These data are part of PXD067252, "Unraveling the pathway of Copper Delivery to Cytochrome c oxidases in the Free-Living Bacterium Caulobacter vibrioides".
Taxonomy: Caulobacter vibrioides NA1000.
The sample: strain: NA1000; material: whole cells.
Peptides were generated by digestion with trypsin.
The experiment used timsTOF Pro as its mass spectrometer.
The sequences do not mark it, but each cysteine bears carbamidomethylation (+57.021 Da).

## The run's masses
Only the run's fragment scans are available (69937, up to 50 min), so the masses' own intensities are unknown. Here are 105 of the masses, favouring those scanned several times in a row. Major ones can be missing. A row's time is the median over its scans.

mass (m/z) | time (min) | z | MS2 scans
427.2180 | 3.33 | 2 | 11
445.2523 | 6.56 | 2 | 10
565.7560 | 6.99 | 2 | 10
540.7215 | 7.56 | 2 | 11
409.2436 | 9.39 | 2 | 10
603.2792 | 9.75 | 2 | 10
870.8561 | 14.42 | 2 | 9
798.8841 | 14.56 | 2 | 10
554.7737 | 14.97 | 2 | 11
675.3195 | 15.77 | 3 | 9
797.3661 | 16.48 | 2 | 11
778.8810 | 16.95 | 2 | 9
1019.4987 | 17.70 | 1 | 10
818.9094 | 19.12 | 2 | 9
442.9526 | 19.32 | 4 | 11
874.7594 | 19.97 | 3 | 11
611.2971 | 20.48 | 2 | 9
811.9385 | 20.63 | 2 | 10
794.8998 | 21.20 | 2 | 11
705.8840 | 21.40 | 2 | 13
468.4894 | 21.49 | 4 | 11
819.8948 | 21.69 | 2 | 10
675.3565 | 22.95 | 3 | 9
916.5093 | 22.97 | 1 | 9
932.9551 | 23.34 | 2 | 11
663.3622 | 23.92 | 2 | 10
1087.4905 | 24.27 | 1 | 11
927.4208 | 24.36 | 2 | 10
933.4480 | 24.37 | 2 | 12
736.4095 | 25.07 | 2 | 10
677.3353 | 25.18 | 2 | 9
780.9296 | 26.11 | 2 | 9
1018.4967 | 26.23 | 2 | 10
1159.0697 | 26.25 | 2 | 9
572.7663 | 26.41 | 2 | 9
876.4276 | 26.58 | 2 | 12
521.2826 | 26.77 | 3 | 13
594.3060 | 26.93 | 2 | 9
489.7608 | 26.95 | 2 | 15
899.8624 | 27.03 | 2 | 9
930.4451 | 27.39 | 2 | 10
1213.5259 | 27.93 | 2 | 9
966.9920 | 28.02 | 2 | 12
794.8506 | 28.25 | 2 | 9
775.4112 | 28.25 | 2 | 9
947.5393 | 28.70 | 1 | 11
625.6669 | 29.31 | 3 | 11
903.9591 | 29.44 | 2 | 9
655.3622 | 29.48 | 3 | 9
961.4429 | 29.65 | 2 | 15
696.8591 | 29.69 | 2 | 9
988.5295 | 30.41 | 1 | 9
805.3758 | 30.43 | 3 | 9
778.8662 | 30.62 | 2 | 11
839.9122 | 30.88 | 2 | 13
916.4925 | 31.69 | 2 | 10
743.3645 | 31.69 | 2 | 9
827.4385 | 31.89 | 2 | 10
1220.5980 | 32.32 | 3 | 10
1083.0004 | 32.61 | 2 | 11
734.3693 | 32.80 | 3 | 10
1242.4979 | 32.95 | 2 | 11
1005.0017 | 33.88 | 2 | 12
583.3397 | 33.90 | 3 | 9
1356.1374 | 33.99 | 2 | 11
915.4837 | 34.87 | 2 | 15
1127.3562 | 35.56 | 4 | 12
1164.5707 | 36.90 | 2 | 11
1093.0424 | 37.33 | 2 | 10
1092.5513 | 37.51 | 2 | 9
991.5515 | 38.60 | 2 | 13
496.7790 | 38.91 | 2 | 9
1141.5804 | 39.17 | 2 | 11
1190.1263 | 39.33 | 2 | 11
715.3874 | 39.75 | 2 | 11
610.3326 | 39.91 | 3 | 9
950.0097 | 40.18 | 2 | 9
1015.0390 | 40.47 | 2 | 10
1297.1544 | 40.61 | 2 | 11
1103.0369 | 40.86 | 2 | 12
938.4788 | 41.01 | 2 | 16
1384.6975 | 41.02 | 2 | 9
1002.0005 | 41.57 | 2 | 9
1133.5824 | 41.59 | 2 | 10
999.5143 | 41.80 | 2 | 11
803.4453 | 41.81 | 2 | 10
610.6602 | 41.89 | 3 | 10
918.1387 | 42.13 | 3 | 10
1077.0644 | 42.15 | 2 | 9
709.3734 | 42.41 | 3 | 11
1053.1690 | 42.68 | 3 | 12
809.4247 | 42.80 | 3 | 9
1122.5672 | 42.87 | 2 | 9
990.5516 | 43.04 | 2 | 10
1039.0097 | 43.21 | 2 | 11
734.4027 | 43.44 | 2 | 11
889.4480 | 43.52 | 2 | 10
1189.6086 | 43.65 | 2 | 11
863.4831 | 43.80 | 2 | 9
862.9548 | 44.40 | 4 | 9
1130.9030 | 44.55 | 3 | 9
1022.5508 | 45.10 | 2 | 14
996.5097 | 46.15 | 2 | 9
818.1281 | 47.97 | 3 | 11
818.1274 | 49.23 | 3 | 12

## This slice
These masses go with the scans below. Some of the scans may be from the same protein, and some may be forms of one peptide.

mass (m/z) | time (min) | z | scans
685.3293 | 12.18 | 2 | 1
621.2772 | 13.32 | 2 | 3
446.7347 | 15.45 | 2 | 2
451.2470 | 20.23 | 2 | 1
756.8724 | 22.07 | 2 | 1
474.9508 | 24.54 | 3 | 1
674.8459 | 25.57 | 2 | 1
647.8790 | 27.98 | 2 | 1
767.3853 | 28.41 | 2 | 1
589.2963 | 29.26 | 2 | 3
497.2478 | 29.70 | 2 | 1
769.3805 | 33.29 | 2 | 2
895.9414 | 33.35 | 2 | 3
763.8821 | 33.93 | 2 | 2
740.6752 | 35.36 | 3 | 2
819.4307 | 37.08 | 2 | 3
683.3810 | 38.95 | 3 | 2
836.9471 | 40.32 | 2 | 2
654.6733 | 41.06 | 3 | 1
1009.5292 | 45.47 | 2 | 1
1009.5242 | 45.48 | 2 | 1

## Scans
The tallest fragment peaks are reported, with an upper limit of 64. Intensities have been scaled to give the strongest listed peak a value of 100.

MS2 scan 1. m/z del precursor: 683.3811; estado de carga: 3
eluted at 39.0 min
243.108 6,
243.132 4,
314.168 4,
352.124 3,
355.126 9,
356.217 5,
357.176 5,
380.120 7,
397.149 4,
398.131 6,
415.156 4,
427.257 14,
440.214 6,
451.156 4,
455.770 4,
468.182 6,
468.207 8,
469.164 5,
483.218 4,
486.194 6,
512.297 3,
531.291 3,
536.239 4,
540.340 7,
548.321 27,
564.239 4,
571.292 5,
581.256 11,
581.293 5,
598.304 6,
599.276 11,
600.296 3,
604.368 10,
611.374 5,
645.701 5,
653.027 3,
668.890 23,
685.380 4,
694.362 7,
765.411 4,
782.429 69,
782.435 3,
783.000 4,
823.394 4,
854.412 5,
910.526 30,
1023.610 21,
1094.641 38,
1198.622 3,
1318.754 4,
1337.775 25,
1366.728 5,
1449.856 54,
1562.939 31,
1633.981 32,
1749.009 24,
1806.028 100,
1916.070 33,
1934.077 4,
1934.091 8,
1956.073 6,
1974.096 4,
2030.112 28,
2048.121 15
Peaks accounted for:
y4	548.321
y5	685.380
y6	782.429
y7	910.526
y7++	455.770
y8	1023.610
y9	1094.641
y10++	604.368
y11++	668.890
y12	1449.856
y13	1562.939
y14	1633.981
y15	1749.009
y16	1806.028
y17	1934.091
b3	243.108
b5	415.156
b6	486.194
b7	599.276
y4-NH3	531.291
y6-NH3	765.411
y11-H2O	1318.754
y17-H2O	1916.070
y18-NH3	1974.096
b5-H2O	397.149
b5-NH3	398.131
b6-H2O	468.182
b6-NH3	469.164
b9-H2O	823.394
precursor	2048.121
int IE	243.132
int ELA	314.168
int LIE	356.217
int GDAL	357.176
int ALIE	427.257
Putative peptide: GGQGDALIELAIKPHPIYR
Chance of being right: 0.99
Protein: DnaJ-class molecular chaperone (CCNA_02860, A0A0H3CBN0)

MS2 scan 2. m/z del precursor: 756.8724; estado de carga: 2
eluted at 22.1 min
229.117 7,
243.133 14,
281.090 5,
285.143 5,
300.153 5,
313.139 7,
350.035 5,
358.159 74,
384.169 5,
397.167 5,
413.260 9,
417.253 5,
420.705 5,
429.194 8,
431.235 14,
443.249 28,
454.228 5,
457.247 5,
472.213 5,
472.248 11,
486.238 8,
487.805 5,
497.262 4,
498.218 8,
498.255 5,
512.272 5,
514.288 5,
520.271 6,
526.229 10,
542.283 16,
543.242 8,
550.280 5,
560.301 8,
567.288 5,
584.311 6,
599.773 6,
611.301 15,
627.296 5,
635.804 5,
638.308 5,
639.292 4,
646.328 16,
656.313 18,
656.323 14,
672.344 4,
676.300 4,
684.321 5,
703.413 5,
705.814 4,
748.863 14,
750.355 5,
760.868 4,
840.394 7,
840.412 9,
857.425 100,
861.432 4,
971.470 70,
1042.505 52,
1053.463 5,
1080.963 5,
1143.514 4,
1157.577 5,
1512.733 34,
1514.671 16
Peaks accounted for:
y4	431.235
y6	646.328
y8	857.425
y9	971.470
y9++	486.238
y10	1042.505
y12++	635.804
b2	243.133
b3	358.159
b5	542.283
b6	656.323
y8-NH3	840.394
y8-NH3++	420.705
y12-NH3++	627.296
b6-H2O	638.308
b6-NH3	639.292
a5	514.288
precursor	1512.733
int DI	229.117
Putative peptide: LEDIANPNSQAANR
Chance of being right: 0.99
Protein: Uncharacterized protein (CCNA_01084, A0A0H3C8L3)

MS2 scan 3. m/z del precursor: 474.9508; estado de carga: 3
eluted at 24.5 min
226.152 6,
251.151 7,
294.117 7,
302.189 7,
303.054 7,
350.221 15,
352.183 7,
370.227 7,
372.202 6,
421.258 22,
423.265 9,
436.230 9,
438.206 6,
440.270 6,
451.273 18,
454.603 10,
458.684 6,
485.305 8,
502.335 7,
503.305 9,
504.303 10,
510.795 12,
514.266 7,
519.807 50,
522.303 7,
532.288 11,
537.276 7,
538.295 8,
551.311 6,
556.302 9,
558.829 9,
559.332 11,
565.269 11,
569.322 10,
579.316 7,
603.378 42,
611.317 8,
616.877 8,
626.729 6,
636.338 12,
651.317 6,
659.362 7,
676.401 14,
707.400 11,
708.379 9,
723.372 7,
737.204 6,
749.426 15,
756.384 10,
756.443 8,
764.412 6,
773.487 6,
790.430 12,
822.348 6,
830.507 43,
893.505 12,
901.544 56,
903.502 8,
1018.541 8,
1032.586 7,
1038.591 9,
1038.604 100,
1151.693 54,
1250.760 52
Peaks accounted for:
y4	502.335
y5	603.378
y7	773.487
y8	830.507
y9	901.544
y9++	451.273
y10	1038.604
y10++	519.807
y11	1151.693
y12	1250.760
y13++	676.401
b5	522.303
y4-NH3	485.305
y6-NH3++	350.221
y10-H2O++	510.795
y12-H2O++	616.877
b10-H2O	903.502
b11-NH3	1018.541
int LH	251.151
int VLHA	421.258
Putative peptide: ATVLHAGGITNLKK
Chance of being right: 0.99
Protein: D-mannonate dehydratase CC0532 (CC_0532, Q9AAR4)

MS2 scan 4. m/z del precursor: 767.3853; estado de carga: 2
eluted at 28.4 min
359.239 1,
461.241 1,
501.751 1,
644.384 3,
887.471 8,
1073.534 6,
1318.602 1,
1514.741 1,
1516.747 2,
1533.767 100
Peaks accounted for:
y3	359.239
y5	644.384
y8	887.471
y9++	501.751
y10	1073.534
b4	461.241
y12-NH3	1318.602
precursor	1533.767
Putative peptide: VVFDADGADREALR
Chance of being right: 0.90
Protein: Formyltetrahydrofolate deformylase (purU, A0A0H3CE68)

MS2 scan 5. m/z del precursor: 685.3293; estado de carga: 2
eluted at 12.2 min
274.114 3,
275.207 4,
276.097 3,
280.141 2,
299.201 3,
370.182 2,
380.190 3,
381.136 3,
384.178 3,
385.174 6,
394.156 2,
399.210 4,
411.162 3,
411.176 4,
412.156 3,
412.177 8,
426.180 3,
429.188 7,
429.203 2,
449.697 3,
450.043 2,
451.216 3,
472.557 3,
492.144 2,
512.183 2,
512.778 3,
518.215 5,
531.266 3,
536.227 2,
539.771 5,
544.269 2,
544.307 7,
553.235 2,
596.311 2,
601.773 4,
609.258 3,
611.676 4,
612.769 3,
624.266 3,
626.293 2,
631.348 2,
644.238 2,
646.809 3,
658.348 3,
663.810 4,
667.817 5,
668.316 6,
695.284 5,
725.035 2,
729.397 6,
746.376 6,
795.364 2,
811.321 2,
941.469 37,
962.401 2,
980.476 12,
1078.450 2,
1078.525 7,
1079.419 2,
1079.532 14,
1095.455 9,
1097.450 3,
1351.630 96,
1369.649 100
Peaks accounted for:
y2	275.207
y5	544.307
y6	658.348
y7	729.397
y9	941.469
y10	1078.525
y10++	539.771
b3	429.188
b10	1095.455
b2-H2O	274.114
b3-H2O	411.176
b3-NH3	412.156
b6-NH3	695.284
b9-H2O	962.401
precursor	1369.649
Putative peptide: QYHPDANPGDKK
Chance of being right: 0.99
Protein: DnaJ-class molecular chaperone (CCNA_02860, A0A0H3CBN0)

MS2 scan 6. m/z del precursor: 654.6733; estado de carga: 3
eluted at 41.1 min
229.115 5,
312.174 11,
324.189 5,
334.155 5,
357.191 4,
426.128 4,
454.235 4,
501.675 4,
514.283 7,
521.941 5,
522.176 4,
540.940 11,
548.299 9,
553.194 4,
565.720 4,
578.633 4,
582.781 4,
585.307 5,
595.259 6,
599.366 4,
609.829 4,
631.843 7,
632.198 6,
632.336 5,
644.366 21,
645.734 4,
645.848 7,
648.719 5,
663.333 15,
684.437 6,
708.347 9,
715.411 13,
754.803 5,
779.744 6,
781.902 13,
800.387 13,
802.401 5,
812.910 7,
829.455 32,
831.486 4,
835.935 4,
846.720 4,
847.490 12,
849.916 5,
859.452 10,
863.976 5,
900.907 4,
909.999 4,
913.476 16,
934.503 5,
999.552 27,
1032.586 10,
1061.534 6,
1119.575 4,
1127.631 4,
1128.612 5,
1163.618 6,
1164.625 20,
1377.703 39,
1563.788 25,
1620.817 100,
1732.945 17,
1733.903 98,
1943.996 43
Peaks accounted for:
y2	312.174
y4	548.299
y5	663.333
y6	800.387
y7	913.476
y9	1163.618
y10++	631.843
y11	1377.703
y12	1563.788
y13	1620.817
y13+++	540.940
y14	1733.903
y14+++	578.633
b2	229.115
b5	585.307
y13-NH3++	802.401
b3-H2O	324.189
int LGW	357.191
Putative peptide: EVLGWDVHLLHDVHHR
Chance of being right: 0.99
Protein: D-mannonate dehydratase CC0532 (CC_0532, Q9AAR4)

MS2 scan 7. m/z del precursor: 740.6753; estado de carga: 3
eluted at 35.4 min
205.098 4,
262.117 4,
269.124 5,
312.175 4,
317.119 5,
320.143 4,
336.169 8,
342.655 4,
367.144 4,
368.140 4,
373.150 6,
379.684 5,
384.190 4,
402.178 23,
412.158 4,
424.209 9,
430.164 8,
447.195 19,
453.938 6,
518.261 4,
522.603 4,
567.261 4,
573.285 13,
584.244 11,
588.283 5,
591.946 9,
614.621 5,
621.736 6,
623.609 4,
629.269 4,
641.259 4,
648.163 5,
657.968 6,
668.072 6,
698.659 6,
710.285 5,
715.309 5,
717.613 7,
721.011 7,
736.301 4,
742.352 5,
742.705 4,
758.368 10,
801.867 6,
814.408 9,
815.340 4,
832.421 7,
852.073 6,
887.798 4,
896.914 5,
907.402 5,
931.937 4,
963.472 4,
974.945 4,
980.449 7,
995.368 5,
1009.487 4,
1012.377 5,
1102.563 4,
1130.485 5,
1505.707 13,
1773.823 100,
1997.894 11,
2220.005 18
Peaks accounted for:
y2	312.175
y5	573.285
y7	758.368
y7++	379.684
y15	1505.707
y18	1773.823
b2	205.098
b3	262.117
b5	447.195
b8	715.309
b12	1130.485
y6-NH3++	342.655
y16-NH3++	801.867
b5-NH3	430.164
b7-NH3	584.244
precursor	2220.005
int PGN	269.124
Putative peptide: GFGGQPGNGPFNAGGFGQGGFHR
Chance of being right: 0.90
Protein: DnaJ-class molecular chaperone (CCNA_02860, A0A0H3CBN0)

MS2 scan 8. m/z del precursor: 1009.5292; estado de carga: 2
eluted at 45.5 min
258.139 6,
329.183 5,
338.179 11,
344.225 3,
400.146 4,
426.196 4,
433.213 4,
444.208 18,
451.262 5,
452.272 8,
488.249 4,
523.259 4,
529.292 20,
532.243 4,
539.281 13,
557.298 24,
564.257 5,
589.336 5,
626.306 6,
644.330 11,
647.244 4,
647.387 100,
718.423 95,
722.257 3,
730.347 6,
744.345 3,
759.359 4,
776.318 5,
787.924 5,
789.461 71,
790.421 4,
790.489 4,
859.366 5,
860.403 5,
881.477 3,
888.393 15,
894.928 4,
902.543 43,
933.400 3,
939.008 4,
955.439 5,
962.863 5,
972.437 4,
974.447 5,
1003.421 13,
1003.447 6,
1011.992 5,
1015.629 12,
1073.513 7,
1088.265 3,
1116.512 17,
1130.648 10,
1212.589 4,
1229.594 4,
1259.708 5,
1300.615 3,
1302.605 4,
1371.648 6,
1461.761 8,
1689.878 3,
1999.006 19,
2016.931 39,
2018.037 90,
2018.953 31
Peaks accounted for:
y2	338.179
y3	451.262
y5	647.387
y6	718.423
y7	789.461
y8	902.543
y9	1015.629
y10	1130.648
y11	1259.708
y13	1461.761
y14++	787.924
y15	1689.878
b4	329.183
b5	444.208
b6	557.298
b7	644.330
b8	759.359
b9	888.393
b10	1003.421
b11	1116.512
b12	1229.594
b13	1300.615
b14	1371.648
b5-H2O	426.196
b6-H2O	539.281
b7-H2O	626.306
a9	860.403
precursor	2018.037
Putative peptide: GSIADLSDEDLLAAPVLYR
Chance of being right: 0.99
Protein: Integral membrane protein (CCNA_00603, A0A0H3C546)

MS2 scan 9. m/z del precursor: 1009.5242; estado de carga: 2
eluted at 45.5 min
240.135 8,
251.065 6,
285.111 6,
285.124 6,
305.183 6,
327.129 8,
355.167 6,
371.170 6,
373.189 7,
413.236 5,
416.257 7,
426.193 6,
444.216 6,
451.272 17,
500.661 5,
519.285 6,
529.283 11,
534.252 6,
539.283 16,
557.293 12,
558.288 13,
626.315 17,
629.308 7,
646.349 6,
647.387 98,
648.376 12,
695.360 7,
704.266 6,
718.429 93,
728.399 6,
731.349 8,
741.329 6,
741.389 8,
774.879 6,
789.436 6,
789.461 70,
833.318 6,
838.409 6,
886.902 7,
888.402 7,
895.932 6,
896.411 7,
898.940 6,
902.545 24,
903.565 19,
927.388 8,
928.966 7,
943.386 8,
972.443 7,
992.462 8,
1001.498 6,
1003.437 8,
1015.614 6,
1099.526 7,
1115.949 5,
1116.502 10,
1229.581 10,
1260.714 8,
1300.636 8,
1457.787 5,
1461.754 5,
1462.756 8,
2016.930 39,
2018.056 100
The same precursor as scan 8 and at about the same time. Recurring here: that scan's b13, y3, y5, y6, y7, y8, y9 and y13.
Peaks accounted for:
y3	451.272
y5	647.387
y6	718.429
y7	789.461
y8	902.545
y9	1015.614
y13	1461.754
b5	444.216
b6	557.293
b9	888.402
b10	1003.437
b11	1116.502
b12	1229.581
b13	1300.636
b3-H2O	240.135
b5-H2O	426.193
b6-H2O	539.283
b7-H2O	626.315
b8-H2O	741.329
precursor	2018.056
y13 iso1	1462.756
Putative peptide: GSIADLSDEDLLAAPVLYR
Chance of being right: 0.99
Protein: Integral membrane protein (CCNA_00603, A0A0H3C546)

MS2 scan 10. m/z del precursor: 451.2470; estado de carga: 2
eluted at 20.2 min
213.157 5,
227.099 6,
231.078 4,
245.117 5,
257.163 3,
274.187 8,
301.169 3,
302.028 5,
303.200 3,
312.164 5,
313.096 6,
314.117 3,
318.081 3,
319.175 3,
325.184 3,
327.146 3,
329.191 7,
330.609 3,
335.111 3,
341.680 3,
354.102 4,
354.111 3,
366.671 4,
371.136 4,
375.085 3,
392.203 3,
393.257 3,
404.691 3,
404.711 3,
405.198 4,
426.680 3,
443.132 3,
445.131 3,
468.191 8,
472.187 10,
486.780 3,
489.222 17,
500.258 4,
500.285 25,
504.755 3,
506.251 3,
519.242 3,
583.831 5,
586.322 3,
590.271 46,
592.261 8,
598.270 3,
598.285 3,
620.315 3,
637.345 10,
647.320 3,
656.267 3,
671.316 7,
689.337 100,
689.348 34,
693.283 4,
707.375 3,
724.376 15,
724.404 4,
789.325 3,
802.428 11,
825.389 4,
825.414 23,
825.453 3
Peaks accounted for:
y3	329.191
y4	489.222
y4++	245.117
y5	590.271
y6	689.337
y7	802.428
b2	213.157
y3-NH3	312.164
y6-H2O	671.316
Putative peptide: VIVTCPGR
Chance of being right: 0.90
Protein: D-mannonate dehydratase CC0532 (CC_0532, Q9AAR4)

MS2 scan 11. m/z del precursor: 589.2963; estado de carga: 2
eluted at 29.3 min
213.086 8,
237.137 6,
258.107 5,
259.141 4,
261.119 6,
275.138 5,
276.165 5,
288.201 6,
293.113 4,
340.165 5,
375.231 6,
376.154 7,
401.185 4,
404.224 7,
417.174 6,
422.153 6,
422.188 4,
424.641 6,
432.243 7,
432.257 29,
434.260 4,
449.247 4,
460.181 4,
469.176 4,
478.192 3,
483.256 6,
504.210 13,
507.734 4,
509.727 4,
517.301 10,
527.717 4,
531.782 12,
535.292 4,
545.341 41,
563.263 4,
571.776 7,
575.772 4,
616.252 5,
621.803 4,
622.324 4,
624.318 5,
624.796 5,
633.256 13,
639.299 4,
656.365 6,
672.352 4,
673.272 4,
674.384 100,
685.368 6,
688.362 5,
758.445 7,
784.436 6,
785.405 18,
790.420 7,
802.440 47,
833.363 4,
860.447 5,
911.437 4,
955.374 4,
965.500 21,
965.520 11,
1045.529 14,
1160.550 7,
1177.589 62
Peaks accounted for:
y2	276.165
y3	375.231
y4	432.257
y5	545.341
y6	674.384
y7	802.440
y8	965.500
y8++	483.256
y9++	531.782
b2	213.086
b3	376.154
b4	504.210
b5	633.256
y2-NH3	259.141
y6-H2O	656.365
y7-H2O	784.436
y7-NH3	785.405
y9-NH3	1045.529
precursor	1177.589
int QE	258.107
Putative peptide: DPYQELGVTR
Chance of being right: 0.99
Protein: DnaJ-class molecular chaperone (CCNA_02860, A0A0H3CBN0)

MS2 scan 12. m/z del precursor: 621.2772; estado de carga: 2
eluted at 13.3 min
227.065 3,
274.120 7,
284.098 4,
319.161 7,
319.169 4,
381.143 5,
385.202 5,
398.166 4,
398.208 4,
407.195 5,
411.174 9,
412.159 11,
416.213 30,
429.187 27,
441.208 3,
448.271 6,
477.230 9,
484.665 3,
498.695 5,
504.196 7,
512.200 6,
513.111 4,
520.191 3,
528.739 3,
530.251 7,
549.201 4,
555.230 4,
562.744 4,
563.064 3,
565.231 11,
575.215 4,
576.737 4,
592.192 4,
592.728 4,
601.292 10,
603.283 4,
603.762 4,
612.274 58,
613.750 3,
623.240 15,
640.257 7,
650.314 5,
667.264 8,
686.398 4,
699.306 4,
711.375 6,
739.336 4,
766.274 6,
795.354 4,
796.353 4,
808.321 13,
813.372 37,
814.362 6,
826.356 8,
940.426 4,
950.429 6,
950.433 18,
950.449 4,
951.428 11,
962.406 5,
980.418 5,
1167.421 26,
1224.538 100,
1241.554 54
Relative to scan 5, this peptide measures about 128.10 Da lighter. Shared peaks include that scan's b3. Shifted by that mass: scan 5's y5 to 416.213 (y4 here), y6 to 530.251 (y5 here), y7 to 601.292 (y6 here), y9 to 813.372 (y8 here), y10 to 950.433 (y9 here).
Peaks accounted for:
y3	319.161
y4	416.213
y5	530.251
y6	601.292
y8	813.372
y9	950.433
b3	429.187
b9	980.418
y8-H2O	795.354
y8-NH3	796.353
b2-H2O	274.120
b3-H2O	411.174
b3-NH3	412.159
b9-H2O	962.406
precursor-H2O++	612.274
precursor	1241.554
int PDAN	398.166
y9 iso1	951.428
Putative peptide: QYHPDANPGDK
Chance of being right: 0.99
Protein: DnaJ-class molecular chaperone (CCNA_02860, A0A0H3CBN0)

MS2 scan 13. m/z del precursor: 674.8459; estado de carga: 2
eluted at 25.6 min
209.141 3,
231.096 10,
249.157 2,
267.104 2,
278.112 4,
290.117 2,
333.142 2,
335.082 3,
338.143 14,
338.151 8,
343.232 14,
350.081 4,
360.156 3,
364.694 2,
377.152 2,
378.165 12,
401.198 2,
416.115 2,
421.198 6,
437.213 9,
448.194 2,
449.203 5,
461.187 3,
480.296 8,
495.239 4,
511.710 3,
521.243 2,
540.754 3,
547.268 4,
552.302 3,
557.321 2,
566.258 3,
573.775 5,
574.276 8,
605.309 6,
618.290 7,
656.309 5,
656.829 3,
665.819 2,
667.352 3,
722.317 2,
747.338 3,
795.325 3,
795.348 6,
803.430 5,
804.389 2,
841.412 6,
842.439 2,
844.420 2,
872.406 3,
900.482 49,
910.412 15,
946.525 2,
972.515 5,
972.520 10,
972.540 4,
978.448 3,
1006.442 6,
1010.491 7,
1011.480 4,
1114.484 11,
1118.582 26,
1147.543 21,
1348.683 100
Peaks accounted for:
y3	343.232
y4	480.296
y6	803.430
y7	900.482
y9	1118.582
b2	231.096
b3	378.165
b4	449.203
b8	1006.442
b3-H2O	360.156
precursor	1348.683
int PWH	421.198
Putative peptide: TEFAPWHHPVK
Chance of being right: 0.99
Protein: Uncharacterized protein (CCNA_01084, A0A0H3C8L3)

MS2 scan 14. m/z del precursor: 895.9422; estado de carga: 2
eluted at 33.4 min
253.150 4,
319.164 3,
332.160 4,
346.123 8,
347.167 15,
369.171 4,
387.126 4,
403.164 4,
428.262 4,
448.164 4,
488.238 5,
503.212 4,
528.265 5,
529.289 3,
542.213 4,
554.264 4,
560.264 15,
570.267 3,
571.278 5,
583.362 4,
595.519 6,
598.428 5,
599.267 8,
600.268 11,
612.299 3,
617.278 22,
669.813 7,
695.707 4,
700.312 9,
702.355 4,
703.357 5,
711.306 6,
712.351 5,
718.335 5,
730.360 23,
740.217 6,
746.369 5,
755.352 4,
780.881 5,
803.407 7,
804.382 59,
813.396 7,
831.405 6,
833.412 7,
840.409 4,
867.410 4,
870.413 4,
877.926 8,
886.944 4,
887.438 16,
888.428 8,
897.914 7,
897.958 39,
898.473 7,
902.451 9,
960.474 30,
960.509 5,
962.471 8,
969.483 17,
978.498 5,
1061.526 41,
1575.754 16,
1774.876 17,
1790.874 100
Peaks accounted for:
y3	347.167
y8	804.382
y10	960.474
y11	1061.526
b5	560.264
b6	617.278
b7	730.360
b8	831.405
b9	888.428
b6-H2O	599.267
b7-H2O	712.351
b8-H2O	813.396
b9-H2O	870.413
b10-H2O	969.483
precursor-H2O++	886.944
precursor-NH3++	887.438
precursor	1790.874
int TED	346.123
Putative peptide: ITTEDGITGVGDATLN[Deamidated]GR
Chance of being right: 0.80
Protein: D-mannonate dehydratase CC0532 (CC_0532, Q9AAR4), if the peptide is right

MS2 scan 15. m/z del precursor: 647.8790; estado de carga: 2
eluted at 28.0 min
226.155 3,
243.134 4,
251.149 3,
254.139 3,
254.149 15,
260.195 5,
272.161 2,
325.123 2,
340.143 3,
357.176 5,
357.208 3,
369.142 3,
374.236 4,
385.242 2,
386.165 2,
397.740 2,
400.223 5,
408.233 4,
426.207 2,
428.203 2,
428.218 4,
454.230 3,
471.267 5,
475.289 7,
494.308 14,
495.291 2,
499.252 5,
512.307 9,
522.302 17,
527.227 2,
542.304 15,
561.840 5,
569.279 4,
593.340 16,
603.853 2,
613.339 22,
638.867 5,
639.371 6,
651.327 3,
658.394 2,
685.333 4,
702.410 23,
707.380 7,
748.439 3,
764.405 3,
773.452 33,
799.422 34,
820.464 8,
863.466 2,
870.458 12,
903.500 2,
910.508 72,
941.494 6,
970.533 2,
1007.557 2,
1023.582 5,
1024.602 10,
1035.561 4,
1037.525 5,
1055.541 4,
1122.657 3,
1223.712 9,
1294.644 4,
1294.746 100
Relative to scan 3, this peptide measures about 128.09 Da lighter. Shared peaks include scan 3's b5. Moved by the same mass: scan 3's y5 to 475.289 (y4 here), y8 to 702.410 (y7 here), y9 to 773.452 (y8 here), y10 to 910.508 (y9 here), y11 to 1023.582 (y10 here).
Peaks accounted for:
y2	260.195
y3	374.236
y4	475.289
y7	702.410
y8	773.452
y9	910.508
y10	1023.582
y10++	512.307
y11	1122.657
y11++	561.840
y12	1223.712
b3	272.161
b4	385.242
b5	522.302
b6	593.340
b8	707.380
b9	820.464
b11	1035.561
y3-NH3	357.208
y12-NH3++	603.853
b3-H2O	254.149
b10-H2O	903.500
a5	494.308
a11	1007.557
precursor-H2O++	638.867
precursor-NH3++	639.371
precursor	1294.746
int LH	251.149
Putative peptide: ATVLHAGGITNLK
Chance of being right: 0.99
Protein: D-mannonate dehydratase CC0532 (CC_0532, Q9AAR4)

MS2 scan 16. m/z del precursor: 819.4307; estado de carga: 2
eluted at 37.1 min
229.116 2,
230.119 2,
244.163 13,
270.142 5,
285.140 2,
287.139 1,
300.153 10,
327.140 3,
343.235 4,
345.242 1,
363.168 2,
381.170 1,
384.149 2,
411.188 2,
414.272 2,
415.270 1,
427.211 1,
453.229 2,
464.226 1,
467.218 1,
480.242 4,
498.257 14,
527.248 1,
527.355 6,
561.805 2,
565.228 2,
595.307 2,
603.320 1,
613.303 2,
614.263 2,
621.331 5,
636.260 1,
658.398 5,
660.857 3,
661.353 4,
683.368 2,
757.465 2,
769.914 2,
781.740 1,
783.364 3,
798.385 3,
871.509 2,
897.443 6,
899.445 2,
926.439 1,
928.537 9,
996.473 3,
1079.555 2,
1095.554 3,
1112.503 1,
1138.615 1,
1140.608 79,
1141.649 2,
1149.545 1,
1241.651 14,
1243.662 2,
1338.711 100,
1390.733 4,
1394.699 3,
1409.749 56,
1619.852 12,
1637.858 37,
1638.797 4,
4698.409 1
Peaks accounted for:
y2	244.163
y3	343.235
y4	414.272
y5	527.355
y6	658.398
y7	757.465
y8	871.509
y9	928.537
y11	1140.608
y12	1241.651
y12++	621.331
y13	1338.711
y14	1409.749
b2	229.116
b3	300.153
b5	498.257
b6	595.307
b14	1394.699
y11-H2O++	561.805
y13-H2O++	660.857
y13-NH3++	661.353
b5-H2O	480.242
precursor	1637.858
int PDGN	384.149
int PTPD	411.188
int PDGNVM	614.263
Putative peptide: VEAPTPDGNVMLAVPK
Chance of being right: 0.99
Protein: DnaJ-class molecular chaperone (CCNA_02860, A0A0H3CBN0)

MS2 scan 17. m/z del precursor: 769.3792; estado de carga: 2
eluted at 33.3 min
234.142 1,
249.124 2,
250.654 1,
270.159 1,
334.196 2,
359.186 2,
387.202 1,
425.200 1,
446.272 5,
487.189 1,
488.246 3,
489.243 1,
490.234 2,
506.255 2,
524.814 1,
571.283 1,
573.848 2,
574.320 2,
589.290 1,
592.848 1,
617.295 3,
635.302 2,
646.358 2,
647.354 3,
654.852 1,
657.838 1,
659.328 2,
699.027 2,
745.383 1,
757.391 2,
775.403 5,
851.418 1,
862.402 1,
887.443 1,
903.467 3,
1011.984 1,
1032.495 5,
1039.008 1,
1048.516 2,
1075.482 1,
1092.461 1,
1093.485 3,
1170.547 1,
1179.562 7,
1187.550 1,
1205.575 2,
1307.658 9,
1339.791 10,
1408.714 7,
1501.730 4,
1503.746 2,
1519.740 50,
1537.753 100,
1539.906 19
Peaks accounted for:
y3	446.272
y5	646.358
y6	775.403
y7	903.467
y8	1032.495
y9	1179.562
y10	1307.658
y11	1408.714
b3	359.186
b4	506.255
b5	635.302
b10	1205.575
y6-H2O	757.391
b4-H2O	488.246
b4-NH3	489.243
b5-H2O	617.295
b10-H2O	1187.550
precursor	1537.753
Putative peptide: ETKFEQEAELWK
Chance of being right: 0.99
Protein: Formyltetrahydrofolate deformylase (purU, A0A0H3CE68)

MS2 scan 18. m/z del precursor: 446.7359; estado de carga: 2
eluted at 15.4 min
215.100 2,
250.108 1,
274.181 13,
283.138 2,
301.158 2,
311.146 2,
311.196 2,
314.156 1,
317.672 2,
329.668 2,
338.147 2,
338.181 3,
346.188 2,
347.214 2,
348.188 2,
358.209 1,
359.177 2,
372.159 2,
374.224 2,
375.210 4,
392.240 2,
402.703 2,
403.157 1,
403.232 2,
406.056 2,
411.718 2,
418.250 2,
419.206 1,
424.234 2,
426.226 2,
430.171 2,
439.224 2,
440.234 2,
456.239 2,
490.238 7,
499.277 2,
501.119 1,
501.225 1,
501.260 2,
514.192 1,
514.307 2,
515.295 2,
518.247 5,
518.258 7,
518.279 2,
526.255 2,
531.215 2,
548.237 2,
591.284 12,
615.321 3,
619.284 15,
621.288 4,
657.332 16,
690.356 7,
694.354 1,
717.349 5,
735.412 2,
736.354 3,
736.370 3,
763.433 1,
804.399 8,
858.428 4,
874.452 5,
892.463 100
Peaks accounted for: no assignments
Putative peptide: unknown

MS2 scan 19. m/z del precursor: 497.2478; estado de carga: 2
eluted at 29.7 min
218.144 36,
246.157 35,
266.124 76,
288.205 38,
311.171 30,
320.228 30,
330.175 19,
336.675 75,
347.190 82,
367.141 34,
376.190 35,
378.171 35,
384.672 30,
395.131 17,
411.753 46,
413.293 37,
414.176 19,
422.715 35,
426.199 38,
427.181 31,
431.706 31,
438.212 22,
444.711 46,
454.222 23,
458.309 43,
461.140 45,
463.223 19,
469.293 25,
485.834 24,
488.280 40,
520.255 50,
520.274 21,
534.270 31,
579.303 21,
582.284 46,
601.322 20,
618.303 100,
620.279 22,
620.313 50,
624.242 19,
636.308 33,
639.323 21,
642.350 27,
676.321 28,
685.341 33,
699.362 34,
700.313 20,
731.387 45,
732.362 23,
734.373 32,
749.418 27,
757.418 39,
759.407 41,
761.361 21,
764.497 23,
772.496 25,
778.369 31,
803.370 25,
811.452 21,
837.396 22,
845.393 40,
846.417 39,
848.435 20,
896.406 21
Peaks accounted for:
y3	347.190
y6	618.303
y7	731.387
y8	846.417
b3	376.190
b7-H2O	700.313
Putative peptide: FDIVGDAEK
Chance of being right: 0.60
Protein: DnaJ-class molecular chaperone (CCNA_02860, A0A0H3CBN0), if the peptide is right

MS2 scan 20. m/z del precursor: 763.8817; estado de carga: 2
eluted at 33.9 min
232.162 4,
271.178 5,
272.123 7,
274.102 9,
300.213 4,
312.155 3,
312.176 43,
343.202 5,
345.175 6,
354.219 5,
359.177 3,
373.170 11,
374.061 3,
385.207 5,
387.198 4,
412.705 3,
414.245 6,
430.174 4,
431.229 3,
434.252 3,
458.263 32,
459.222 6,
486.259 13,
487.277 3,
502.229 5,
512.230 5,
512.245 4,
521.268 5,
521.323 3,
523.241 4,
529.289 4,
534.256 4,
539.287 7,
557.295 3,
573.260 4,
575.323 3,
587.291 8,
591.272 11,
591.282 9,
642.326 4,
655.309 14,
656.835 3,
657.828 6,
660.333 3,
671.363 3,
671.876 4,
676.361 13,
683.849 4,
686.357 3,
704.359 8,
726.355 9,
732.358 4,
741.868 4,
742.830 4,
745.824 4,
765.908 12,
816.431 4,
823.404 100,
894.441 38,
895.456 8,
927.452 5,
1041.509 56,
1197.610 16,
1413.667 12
Peaks accounted for:
y2	312.176
y5	655.309
y6	726.355
y7	823.404
y8	894.441
y9	1041.509
y9++	521.268
y11	1197.610
y13	1413.667
b5	486.259
b7	704.359
y9-H2O++	512.245
b3-H2O	312.155
b7-H2O	686.357
a5	458.263
a7	676.361
int DGV	272.123
int TDG	274.102
int TDGV	373.170
int PADLD	512.230
Putative peptide: LTDGVFAPADLDHR
Chance of being right: 0.99
Protein: Acetyltransferase (CCNA_02292, A0A0H3CA20)

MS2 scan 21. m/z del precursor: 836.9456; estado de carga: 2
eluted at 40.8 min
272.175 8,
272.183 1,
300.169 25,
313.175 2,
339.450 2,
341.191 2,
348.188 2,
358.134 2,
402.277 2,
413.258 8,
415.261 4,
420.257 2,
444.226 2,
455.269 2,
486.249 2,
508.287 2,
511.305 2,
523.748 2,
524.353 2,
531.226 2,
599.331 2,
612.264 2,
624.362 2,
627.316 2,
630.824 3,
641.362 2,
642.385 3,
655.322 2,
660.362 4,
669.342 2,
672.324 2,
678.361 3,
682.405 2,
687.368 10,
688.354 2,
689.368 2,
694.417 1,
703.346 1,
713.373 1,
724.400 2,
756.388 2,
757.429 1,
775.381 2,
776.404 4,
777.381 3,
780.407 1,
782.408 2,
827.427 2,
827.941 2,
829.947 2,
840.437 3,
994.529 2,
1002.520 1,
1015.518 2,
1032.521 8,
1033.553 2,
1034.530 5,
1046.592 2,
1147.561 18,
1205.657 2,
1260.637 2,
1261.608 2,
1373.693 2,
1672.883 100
Peaks accounted for:
y3	402.277
y5	660.362
y6	775.381
y9	1032.521
y10	1147.561
y11	1260.637
y11++	630.824
y12	1373.693
y12++	687.368
y13++	780.407
b2	300.169
b3	413.258
b5	641.362
y9-NH3	1015.518
y12-H2O++	678.361
a2	272.175
precursor-H2O++	827.941
precursor	1672.883
int EEKV	486.249
Putative peptide: LWLLDGSLDEEKVR
Chance of being right: 0.99
Protein: Uncharacterized protein (CCNA_01084, A0A0H3C8L3)

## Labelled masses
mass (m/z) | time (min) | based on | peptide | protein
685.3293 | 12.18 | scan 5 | QYHPDANPGDKK | DnaJ-class molecular chaperone (A0A0H3CBN0)
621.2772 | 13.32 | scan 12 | QYHPDANPGDK | DnaJ-class molecular chaperone (A0A0H3CBN0)
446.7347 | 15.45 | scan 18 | no label | -
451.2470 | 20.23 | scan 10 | VIVTCPGR | CC_0532
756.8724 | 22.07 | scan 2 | LEDIANPNSQAANR | Uncharacterized protein (A0A0H3C8L3)
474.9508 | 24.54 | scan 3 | ATVLHAGGITNLKK | CC_0532
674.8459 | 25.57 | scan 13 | TEFAPWHHPVK | Uncharacterized protein (A0A0H3C8L3)
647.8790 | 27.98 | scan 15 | ATVLHAGGITNLK | CC_0532
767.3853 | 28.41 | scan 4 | VVFDADGADREALR | purU
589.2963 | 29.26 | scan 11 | DPYQELGVTR | DnaJ-class molecular chaperone (A0A0H3CBN0)
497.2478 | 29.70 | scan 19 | FDIVGDAEK (uncertain) | DnaJ-class molecular chaperone (A0A0H3CBN0), if the peptide is right
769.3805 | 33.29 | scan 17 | ETKFEQEAELWK | purU
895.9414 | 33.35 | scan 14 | ITTEDGITGVGDATLN[Deamidated]GR (uncertain) | CC_0532, if the peptide is right
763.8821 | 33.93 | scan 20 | LTDGVFAPADLDHR | Acetyltransferase (A0A0H3CA20)
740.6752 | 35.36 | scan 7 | GFGGQPGNGPFNAGGFGQGGFHR | DnaJ-class molecular chaperone (A0A0H3CBN0)
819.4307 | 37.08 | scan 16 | VEAPTPDGNVMLAVPK | DnaJ-class molecular chaperone (A0A0H3CBN0)
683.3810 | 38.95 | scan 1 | GGQGDALIELAIKPHPIYR | DnaJ-class molecular chaperone (A0A0H3CBN0)
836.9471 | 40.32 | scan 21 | LWLLDGSLDEEKVR | Uncharacterized protein (A0A0H3C8L3)
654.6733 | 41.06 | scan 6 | EVLGWDVHLLHDVHHR | CC_0532
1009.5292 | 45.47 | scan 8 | GSIADLSDEDLLAAPVLYR | Integral membrane protein (A0A0H3C546)
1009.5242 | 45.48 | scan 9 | GSIADLSDEDLLAAPVLYR | Integral membrane protein (A0A0H3C546)

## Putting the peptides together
- Scans 1, 5, 7, 11, 12 and 16: 6 peptides of DnaJ-class molecular chaperone (CCNA_02860, A0A0H3CBN0). These scans cover residues 4-13, 30-41, 80-102, 199-217 and 240-255 of its 314 residues. Scan 19 may belong here too.
- Scans 2, 13 and 21: 3 peptides of Uncharacterized protein (CCNA_01084, A0A0H3C8L3). These scans cover residues 38-48, 152-165 and 363-376 of its 411 residues.
- Scans 3, 6, 10 and 15: 4 peptides of D-mannonate dehydratase CC0532 (CC_0532, Q9AAR4). These scans cover residues 9-16, 200-215 and 285-298 of its 403 residues. Scan 14 may belong here too.
- Scans 4 and 17: 2 peptides of Formyltetrahydrofolate deformylase (purU, A0A0H3CE68). These scans cover residues 46-59 and 141-152 of its 280 residues.